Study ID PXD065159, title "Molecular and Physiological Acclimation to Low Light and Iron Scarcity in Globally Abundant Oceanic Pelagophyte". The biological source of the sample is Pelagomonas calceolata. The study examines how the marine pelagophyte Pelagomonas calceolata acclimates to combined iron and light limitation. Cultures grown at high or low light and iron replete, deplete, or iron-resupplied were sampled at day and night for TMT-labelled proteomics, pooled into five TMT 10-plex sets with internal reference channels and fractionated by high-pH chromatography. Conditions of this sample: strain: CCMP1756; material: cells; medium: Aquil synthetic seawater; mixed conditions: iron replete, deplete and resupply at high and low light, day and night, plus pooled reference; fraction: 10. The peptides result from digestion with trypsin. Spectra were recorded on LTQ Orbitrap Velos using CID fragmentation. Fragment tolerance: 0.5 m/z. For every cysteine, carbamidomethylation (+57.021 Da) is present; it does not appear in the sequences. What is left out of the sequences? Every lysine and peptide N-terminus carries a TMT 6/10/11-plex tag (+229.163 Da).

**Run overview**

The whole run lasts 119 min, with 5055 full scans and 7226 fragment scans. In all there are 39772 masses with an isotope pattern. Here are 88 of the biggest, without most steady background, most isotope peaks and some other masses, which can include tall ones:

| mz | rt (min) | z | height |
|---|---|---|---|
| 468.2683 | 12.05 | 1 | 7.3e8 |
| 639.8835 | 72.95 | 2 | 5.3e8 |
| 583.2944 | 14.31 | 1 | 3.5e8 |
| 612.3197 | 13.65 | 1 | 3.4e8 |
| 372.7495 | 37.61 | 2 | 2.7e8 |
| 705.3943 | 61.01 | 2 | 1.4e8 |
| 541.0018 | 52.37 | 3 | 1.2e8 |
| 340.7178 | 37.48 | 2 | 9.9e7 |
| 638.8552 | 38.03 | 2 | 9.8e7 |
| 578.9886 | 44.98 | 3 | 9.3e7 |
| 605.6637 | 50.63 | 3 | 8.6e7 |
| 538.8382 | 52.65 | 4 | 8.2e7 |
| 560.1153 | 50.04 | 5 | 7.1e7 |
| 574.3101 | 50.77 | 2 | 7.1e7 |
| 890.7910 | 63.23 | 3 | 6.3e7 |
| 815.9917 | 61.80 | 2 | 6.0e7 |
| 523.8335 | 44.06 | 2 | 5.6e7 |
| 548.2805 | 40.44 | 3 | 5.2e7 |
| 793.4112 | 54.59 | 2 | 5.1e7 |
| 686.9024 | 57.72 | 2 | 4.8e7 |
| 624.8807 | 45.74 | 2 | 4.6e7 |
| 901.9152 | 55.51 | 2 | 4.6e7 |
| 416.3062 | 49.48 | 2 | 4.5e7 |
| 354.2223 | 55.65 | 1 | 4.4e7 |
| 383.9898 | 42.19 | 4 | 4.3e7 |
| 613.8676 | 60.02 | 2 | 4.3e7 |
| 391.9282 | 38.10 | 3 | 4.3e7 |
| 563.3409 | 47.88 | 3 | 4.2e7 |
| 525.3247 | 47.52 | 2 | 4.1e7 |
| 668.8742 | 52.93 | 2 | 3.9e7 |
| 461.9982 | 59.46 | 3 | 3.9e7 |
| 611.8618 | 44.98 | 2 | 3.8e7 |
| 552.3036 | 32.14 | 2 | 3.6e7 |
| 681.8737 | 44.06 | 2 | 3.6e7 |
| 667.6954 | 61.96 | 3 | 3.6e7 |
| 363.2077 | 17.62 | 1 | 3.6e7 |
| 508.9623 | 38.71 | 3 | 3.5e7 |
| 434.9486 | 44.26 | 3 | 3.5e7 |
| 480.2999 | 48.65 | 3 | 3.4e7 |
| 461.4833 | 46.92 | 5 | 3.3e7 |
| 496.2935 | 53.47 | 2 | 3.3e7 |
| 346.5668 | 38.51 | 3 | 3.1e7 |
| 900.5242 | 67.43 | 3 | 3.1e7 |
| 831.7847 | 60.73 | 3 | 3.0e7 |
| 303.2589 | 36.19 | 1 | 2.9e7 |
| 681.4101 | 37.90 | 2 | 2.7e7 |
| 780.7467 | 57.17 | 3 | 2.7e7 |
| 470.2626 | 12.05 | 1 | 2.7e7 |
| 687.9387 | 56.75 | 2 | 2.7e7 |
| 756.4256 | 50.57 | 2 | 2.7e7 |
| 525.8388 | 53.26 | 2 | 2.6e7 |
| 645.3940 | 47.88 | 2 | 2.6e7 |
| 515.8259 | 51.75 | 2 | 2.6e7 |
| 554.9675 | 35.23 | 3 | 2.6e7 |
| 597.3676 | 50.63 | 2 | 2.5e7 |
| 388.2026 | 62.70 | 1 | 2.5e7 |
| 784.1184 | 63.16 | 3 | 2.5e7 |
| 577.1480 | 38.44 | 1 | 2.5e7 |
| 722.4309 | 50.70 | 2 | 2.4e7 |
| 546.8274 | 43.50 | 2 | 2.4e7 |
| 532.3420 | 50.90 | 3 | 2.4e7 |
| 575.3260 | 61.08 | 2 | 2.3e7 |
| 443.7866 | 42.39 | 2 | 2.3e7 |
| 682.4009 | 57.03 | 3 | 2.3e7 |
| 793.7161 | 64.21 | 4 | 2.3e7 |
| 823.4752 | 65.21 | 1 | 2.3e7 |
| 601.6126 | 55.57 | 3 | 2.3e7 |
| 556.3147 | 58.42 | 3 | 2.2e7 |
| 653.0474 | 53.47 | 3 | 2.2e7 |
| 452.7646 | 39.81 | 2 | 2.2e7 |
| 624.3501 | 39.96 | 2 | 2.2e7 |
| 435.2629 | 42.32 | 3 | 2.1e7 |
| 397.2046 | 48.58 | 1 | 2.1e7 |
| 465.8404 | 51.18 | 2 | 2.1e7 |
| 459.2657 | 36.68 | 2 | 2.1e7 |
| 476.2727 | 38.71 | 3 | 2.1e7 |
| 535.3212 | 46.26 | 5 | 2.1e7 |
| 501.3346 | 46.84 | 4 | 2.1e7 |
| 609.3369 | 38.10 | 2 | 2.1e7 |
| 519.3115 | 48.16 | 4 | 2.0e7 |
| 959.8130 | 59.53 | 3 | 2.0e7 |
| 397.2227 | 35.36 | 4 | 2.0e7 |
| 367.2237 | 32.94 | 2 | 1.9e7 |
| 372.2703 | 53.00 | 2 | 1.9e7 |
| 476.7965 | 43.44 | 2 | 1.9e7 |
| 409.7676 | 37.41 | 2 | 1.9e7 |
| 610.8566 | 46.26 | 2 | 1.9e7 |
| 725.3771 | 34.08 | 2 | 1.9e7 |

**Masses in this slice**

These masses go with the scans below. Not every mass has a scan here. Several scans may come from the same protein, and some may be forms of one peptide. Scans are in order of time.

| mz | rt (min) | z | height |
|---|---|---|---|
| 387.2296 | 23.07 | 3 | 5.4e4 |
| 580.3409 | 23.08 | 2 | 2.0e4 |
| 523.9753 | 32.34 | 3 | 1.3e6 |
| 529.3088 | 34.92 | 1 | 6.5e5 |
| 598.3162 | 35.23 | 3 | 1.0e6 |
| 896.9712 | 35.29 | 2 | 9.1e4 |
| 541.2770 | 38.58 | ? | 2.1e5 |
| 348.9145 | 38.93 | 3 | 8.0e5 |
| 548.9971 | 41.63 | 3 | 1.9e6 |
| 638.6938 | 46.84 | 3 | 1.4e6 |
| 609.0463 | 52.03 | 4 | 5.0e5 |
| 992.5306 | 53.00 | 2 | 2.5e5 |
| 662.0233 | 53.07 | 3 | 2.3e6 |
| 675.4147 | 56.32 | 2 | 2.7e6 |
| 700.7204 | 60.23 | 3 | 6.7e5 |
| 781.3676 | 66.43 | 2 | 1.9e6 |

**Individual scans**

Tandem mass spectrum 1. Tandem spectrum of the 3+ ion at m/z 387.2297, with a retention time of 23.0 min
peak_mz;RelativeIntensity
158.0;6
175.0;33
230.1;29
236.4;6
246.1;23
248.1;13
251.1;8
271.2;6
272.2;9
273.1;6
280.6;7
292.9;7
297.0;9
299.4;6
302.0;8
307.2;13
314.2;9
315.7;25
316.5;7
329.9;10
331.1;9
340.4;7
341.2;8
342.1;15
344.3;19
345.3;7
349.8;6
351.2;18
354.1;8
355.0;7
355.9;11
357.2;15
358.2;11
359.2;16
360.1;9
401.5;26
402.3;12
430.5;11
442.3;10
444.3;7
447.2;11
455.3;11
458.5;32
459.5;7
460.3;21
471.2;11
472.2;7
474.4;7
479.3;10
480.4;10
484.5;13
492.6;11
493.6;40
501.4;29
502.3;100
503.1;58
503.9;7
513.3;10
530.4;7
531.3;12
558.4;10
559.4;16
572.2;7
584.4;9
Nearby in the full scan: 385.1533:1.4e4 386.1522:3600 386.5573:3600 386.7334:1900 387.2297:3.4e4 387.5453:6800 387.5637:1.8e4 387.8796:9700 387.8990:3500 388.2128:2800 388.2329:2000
Rank 1: ETVAAQRR
Probability: 99%
Peak annotations:
  175.0 y1
  315.7 b4++
  351.2 b5++ or y6++
  359.2 b1
  401.5 y7++
  442.3 y3-NH3 or b2-H2O
  460.3 b2
  493.6 b7++
  530.4 y4
  531.3 a3
  559.4 b3

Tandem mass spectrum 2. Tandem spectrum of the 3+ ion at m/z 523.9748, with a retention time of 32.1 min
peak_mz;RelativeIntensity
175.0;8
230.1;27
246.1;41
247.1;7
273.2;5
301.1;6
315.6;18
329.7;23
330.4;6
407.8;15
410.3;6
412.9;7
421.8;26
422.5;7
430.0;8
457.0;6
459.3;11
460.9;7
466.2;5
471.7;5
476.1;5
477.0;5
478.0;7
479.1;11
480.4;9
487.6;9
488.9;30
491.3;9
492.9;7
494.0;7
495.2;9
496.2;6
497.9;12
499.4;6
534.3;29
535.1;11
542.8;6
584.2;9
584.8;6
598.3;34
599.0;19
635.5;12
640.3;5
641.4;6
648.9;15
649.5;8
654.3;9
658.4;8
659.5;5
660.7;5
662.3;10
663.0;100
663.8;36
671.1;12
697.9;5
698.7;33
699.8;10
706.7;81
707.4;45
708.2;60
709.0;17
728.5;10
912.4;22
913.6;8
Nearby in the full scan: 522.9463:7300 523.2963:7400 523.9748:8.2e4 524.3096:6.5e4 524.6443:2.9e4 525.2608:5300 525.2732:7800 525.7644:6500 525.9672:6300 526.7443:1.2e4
Rank 1: AKPSPQQEAR
Probability: 95%
Peak annotations:
  175.0 y1
  246.1 y2
  273.2 a1
  301.1 b1
  329.7 b2++
  421.8 b4++
  457.0 y8++
  534.3 b6++
  598.3 b7++
  635.5 y9++
  641.4 b2-NH3
  658.4 b2
  663.0 b8++
  698.7 b9++
  728.5 y6
  912.4 y8
  913.6 y8 iso1

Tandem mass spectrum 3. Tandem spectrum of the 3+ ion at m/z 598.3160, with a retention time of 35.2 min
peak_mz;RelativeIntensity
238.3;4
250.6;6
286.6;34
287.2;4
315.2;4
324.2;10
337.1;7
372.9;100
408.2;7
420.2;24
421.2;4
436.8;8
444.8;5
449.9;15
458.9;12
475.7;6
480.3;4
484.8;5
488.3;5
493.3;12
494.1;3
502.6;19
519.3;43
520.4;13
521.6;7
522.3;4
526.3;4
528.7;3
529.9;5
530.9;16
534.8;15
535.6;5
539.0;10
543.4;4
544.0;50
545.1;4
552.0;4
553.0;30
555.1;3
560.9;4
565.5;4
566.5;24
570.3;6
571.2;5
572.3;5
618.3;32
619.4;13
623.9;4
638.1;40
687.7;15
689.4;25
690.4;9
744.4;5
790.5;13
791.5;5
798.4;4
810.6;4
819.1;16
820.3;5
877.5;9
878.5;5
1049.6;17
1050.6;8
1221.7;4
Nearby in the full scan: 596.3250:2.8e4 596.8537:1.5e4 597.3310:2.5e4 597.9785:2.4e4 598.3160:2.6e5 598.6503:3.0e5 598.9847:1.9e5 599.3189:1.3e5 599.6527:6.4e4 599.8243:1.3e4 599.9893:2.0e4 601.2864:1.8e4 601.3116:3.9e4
Rank 1: RADGDATSTAVVSTGR
Probability: 99%
Peak annotations:
  286.6 b3++
  372.9 b5++
  408.2 b6++
  420.2 y4
  421.2 y4 iso1
  449.9 b7-H2O++
  458.9 b7++
  493.3 b8-H2O++
  502.6 b8++
  519.3 y5
  520.4 y5 iso1
  544.0 b9-H2O++
  553.0 b9++
  572.3 b3
  618.3 y6
  619.4 y6 iso1
  638.1 b11++
  687.7 b12++
  689.4 y7
  690.4 y7 iso1
  744.4 b5
  790.5 y8
  791.5 y8 iso1
  798.4 b6-NH3
  877.5 y9
  878.5 y9 iso1
  1049.6 y11
  1050.6 y11 iso1
  1221.7 y13

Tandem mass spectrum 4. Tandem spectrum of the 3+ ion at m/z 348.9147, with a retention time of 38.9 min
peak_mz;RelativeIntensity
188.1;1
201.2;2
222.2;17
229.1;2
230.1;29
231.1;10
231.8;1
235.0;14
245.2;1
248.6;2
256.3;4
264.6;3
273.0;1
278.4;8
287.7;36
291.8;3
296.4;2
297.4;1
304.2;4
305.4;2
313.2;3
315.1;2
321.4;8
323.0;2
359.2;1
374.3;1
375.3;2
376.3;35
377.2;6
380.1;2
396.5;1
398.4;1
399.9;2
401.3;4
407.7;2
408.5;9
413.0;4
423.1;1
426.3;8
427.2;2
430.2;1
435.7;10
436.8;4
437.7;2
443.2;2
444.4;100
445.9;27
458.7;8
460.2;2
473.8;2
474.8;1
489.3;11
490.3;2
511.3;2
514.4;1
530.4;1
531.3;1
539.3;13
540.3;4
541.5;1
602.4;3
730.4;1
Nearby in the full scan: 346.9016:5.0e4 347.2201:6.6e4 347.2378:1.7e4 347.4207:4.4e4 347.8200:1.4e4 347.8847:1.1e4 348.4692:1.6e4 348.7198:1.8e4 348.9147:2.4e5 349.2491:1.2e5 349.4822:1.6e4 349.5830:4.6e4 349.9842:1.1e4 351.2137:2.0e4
Rank 1: not identified

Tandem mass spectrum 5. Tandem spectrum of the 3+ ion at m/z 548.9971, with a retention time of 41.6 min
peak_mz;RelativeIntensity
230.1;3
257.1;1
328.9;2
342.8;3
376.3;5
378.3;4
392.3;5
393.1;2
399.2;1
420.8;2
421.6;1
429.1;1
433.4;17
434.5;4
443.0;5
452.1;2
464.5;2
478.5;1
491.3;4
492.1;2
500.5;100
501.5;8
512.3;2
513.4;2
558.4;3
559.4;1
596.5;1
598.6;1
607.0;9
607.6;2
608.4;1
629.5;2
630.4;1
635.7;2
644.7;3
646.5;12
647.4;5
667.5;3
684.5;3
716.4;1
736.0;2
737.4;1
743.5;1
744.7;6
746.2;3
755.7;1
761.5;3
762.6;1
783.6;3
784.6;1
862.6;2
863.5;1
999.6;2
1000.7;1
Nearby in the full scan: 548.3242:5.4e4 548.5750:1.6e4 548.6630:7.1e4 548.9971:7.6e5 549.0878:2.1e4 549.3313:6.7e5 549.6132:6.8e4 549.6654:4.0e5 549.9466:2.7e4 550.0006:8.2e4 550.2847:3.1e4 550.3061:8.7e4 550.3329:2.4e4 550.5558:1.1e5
Rank 1: RGVAAVTDVNGK
Probability: 99%
Peak annotations:
  342.8 b5++
  376.3 y1
  392.3 b6++
  433.4 y2
  434.5 y2 iso1
  443.0 b7++
  491.3 b8-H2O++
  500.5 b8++
  607.0 b10++
  629.5 y4-NH3
  630.4 y4-NH3 iso1
  646.5 y4
  647.4 y4 iso1
  667.5 b5-NH3
  684.5 b5
  761.5 y5
  762.6 y5 iso1
  783.6 b6
  784.6 b6 iso1
  862.6 y6
  863.5 y6 iso1
  999.6 b8
  1000.7 b8 iso1

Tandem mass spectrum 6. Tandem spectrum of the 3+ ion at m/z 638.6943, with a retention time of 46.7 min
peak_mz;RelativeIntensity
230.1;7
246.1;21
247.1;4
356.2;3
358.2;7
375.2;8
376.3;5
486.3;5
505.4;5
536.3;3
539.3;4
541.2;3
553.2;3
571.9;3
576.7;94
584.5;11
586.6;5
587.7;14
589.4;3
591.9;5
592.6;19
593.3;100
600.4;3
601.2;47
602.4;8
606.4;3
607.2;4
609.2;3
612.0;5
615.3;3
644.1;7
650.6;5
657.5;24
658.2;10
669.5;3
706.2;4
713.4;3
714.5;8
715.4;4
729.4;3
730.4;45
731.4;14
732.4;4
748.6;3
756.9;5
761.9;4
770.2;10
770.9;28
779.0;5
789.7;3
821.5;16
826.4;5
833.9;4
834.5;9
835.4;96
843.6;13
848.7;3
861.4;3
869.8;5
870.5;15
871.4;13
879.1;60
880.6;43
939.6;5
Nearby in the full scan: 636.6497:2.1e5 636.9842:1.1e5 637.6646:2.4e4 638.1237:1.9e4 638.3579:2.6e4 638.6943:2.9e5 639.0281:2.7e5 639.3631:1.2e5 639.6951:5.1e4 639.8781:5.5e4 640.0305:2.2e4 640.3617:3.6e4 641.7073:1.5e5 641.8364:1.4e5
Rank 1: QQEDLKLPEEAR
Probability: 99%
Peak annotations:
  246.1 y2
  375.2 y3
  536.3 y7++
  593.3 y8++
  601.2 y5 or b6++
  615.3 b3
  657.5 b7++
  714.5 y6
  715.4 y6 iso1
  730.4 b4
  731.4 b4 iso1
  770.9 b9++
  779.0 y11++
  835.4 b10++
  843.6 b5
  870.5 b11++

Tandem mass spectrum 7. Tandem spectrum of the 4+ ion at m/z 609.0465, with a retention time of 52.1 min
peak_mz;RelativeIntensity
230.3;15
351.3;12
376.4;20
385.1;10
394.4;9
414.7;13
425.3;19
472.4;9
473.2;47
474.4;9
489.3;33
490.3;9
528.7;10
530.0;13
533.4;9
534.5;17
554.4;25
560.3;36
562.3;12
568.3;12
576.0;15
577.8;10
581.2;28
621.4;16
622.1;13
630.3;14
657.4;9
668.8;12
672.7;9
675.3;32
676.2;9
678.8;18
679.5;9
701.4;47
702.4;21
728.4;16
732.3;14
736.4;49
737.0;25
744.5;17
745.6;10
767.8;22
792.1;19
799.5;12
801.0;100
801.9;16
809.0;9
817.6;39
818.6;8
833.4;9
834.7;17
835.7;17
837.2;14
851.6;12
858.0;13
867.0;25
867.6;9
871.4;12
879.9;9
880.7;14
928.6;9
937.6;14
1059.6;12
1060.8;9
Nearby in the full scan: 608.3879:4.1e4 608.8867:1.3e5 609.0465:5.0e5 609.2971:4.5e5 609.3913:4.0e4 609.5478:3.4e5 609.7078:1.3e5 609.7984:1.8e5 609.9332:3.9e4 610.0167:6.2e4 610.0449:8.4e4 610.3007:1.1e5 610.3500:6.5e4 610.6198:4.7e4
Rank 1: MQADGTEDDGREVVFEHLR
Probability: 99%
Peak annotations:
  351.3 y5++
  425.3 y3
  489.3 b2
  490.3 b2 iso1
  554.4 y4
  560.3 b3
  621.4 y10++
  675.3 b4
  676.2 b4 iso1
  678.8 y11++
  701.4 y5
  702.4 y5 iso1
  732.3 b5
  736.4 y12++
  767.8 b12++
  801.0 y13++
  817.6 b13++
  833.4 b6
  851.6 y14++
  858.0 b14-H2O++
  867.0 b14++
  879.9 y15++
  937.6 y16++

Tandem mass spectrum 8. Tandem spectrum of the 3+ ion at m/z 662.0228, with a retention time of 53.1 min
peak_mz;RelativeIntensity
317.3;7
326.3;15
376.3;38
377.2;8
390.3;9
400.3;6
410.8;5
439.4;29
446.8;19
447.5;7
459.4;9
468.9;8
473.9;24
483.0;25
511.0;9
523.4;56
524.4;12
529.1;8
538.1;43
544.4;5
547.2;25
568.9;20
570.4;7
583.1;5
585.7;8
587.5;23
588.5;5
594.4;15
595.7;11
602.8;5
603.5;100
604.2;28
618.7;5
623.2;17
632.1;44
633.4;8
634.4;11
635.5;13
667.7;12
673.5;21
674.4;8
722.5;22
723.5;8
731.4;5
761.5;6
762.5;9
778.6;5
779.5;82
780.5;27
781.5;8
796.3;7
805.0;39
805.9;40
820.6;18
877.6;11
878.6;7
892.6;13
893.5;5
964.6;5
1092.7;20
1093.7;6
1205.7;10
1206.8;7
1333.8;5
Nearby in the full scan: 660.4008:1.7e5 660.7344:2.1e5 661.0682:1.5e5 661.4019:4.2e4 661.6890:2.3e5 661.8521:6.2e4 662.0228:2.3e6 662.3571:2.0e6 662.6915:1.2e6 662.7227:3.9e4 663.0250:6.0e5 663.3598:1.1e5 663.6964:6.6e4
Rank 1: AVGSEFGSQLGAQM[Oxidation]K
Probability: 99%
Peak annotations:
  326.3 y3++
  376.3 y1
  377.2 y1 iso1
  390.3 y5++
  400.3 b2
  439.4 b3-H2O or b7++
  446.8 y6++
  473.9 b8-H2O++
  483.0 b8++
  511.0 y7++
  523.4 y2
  524.4 y2 iso1
  538.1 b9-H2O++
  544.4 b4
  547.2 b9++
  583.1 y9++
  594.4 b10-H2O++
  603.5 b10++
  623.2 b11-H2O++
  632.1 b11++
  633.4 y3-H2O
  634.4 y3-NH3
  667.7 b12++
  673.5 b5
  674.4 b5 iso1
  722.5 y4
  723.5 y4 iso1
  731.4 b13++
  761.5 y5-H2O
  762.5 y5-NH3
  779.5 y5
  780.5 y5 iso1
  805.0 b14++
  820.6 b6
  877.6 b7
  878.6 b7 iso1
  892.6 y6
  893.5 y6 iso1
  964.6 b8
  1092.7 b9
  1093.7 b9 iso1
  1205.7 b10
  1206.8 b10 iso1
  1333.8 b12

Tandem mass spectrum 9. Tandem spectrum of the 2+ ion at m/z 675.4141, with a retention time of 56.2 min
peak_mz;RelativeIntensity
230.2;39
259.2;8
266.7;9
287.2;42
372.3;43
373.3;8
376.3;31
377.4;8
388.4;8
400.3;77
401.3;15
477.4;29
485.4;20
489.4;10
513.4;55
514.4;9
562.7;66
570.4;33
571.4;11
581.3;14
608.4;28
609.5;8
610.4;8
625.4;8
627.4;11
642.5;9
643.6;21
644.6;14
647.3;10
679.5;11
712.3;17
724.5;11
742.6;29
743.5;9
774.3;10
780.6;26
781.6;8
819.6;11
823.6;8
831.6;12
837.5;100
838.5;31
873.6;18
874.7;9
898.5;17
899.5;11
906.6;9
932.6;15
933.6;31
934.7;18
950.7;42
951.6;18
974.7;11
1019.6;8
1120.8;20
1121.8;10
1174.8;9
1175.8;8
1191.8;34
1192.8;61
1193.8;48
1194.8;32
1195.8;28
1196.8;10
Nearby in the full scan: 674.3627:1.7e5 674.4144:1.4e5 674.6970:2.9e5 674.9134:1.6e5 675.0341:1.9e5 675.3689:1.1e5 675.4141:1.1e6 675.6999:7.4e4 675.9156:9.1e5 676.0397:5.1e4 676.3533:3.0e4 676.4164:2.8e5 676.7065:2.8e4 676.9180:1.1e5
Rank 1: GLIGTAMTK
Probability: 99%
Peak annotations:
  259.2 a1
  287.2 b1
  372.3 a2
  376.3 y1
  377.4 y1 iso1
  400.3 b2
  401.3 b2 iso1
  477.4 y2
  485.4 a3
  513.4 b3
  514.4 b3 iso1
  570.4 b4
  571.4 b4 iso1
  608.4 y3
  609.5 y3 iso1
  679.5 y4
  724.5 b6-H2O
  742.6 b6
  743.5 b6 iso1
  780.6 y5
  781.6 y5 iso1
  819.6 y6-H2O
  837.5 y6
  838.5 y6 iso1
  873.6 b7
  874.7 b7 iso1
  932.6 y7-H2O
  933.6 y7-NH3
  934.7 y7-NH3 iso1
  950.7 y7
  951.6 y7 iso1
  974.7 b8

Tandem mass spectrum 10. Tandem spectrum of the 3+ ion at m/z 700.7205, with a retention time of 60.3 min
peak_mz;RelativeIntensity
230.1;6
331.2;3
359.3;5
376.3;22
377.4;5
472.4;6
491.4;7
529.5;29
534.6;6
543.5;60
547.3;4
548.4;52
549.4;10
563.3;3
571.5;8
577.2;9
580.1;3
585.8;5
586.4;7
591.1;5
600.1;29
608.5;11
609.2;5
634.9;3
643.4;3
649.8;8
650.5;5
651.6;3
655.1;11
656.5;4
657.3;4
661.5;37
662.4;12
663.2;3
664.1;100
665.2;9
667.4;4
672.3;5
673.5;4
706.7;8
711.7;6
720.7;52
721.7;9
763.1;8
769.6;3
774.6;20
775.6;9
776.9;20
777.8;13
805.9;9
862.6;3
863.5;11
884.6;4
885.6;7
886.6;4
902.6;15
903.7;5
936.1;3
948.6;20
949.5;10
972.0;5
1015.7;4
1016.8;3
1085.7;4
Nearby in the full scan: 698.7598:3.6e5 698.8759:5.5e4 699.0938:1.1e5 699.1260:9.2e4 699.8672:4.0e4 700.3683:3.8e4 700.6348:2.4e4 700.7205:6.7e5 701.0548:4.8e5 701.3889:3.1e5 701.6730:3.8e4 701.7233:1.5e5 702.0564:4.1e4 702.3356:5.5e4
Rank 1: FGEGGVGDHLQLIGDK
Probability: 99%
Peak annotations:
  331.2 y4++
  359.3 y1-NH3
  376.3 y1
  491.4 y2
  543.5 b9++
  548.4 y3
  549.4 y3 iso1
  563.3 b3
  577.2 y8++
  600.1 b10++
  655.1 b11-H2O++
  661.5 y4
  662.4 y4 iso1
  664.1 b11++
  720.7 b12++
  769.6 y13++
  774.6 y5
  775.6 y5 iso1
  776.9 b13++
  805.9 b14++
  862.6 y15++
  884.6 y6-H2O
  902.6 y6
  903.7 y6 iso1
  948.6 b8
  949.5 b8 iso1
  1015.7 y7
  1016.8 y7 iso1
  1085.7 b9

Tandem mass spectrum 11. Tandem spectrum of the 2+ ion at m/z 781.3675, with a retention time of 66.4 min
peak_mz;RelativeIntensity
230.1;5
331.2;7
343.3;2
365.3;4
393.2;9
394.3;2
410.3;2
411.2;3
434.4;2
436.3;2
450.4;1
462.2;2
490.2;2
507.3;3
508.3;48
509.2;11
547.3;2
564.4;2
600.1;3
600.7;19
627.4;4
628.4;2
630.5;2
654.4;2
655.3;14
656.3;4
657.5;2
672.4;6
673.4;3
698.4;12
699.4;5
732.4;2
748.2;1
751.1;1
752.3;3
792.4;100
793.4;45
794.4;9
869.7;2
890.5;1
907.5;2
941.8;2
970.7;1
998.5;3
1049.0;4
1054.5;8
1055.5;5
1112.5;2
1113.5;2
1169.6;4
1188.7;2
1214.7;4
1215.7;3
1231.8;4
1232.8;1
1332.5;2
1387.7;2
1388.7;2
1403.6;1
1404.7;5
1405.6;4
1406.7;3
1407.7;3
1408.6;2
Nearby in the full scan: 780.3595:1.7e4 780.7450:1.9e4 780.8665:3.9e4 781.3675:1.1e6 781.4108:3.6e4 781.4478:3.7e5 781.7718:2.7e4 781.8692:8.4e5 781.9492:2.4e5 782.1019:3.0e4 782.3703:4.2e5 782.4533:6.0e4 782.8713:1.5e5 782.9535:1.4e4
Rank 1: YDFDPMNFAGR
Probability: 99%
Peak annotations:
  365.3 a1
  393.2 b1
  394.3 b1 iso1
  490.2 b2-H2O
  508.3 b2
  509.2 b2 iso1
  547.3 y5-NH3
  564.4 y5
  627.4 a3
  655.3 b3
  656.3 b3 iso1
  752.3 b4-H2O
  792.4 y7
  793.4 y7 iso1
  907.5 y8
  998.5 b6
  1054.5 y9
  1055.5 y9 iso1
  1112.5 b7
  1113.5 b7 iso1
  1169.6 y10
  1387.7 b10
  1388.7 b10 iso1

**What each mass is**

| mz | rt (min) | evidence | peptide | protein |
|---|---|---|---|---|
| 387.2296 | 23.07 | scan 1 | ETVAAQRR | phosphoenolpyruvate carboxylase (A0A7S4A8A7) |
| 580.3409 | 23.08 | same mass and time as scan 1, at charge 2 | ETVAAQRR | phosphoenolpyruvate carboxylase (A0A7S4A8A7) |
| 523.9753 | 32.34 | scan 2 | AKPSPQQEAR | phosphoenolpyruvate carboxylase (A0A7S4A8A7) |
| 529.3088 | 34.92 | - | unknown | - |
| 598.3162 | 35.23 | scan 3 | RADGDATSTAVVSTGR | PARG catalytic Macro domain-containing protein (A0A7S4A337) |
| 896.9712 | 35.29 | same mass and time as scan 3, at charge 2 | RADGDATSTAVVSTGR | PARG catalytic Macro domain-containing protein (A0A7S4A337) |
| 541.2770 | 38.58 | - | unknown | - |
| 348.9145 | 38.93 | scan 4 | unknown | - |
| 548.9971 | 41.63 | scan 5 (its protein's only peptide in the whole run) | RGVAAVTDVNGK | PsbP C-terminal domain-containing protein (A0A8J2WX03) (rests on one peptide) |
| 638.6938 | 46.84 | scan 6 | QQEDLKLPEEAR | Bestrophin homolog (A0A8J2X4G4) |
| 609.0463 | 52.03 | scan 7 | MQADGTEDDGREVVFEHLR | PARG catalytic Macro domain-containing protein (A0A7S4A337) |
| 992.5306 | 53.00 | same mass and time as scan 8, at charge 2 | AVGSEFGSQLGAQM[Oxidation]K | STI1 domain-containing protein (A0A8J2SHT3) |
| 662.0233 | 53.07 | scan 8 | AVGSEFGSQLGAQM[Oxidation]K | STI1 domain-containing protein (A0A8J2SHT3) |
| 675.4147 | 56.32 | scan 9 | GLIGTAMTK | Bestrophin homolog (A0A8J2X4G4) |
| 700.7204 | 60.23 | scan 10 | FGEGGVGDHLQLIGDK | Bestrophin homolog (A0A8J2X4G4) |
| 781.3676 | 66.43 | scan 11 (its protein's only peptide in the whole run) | YDFDPMNFAGR | Plastid light harvesting protein (A0A6S8TGP4) (rests on one peptide) |

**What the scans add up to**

- Scans 1 and 2: 2 peptides of phosphoenolpyruvate carboxylase (PCAL00307_LOCUS21760, A0A7S4A8A7). These scans cover residues 238-247 and 309-316 of its 976 residues.
- Scans 3 and 7: 2 peptides of PARG catalytic Macro domain-containing protein (PCAL00307_LOCUS16964, A0A7S4A337). These scans cover residues 203-221 and 375-390 of its 502 residues.
- Scans 6, 9 and 10: 3 peptides of Bestrophin homolog (PECAL_6P18780, A0A8J2X4G4). These scans cover residues 140-148, 445-456 and 460-475 of its 538 residues.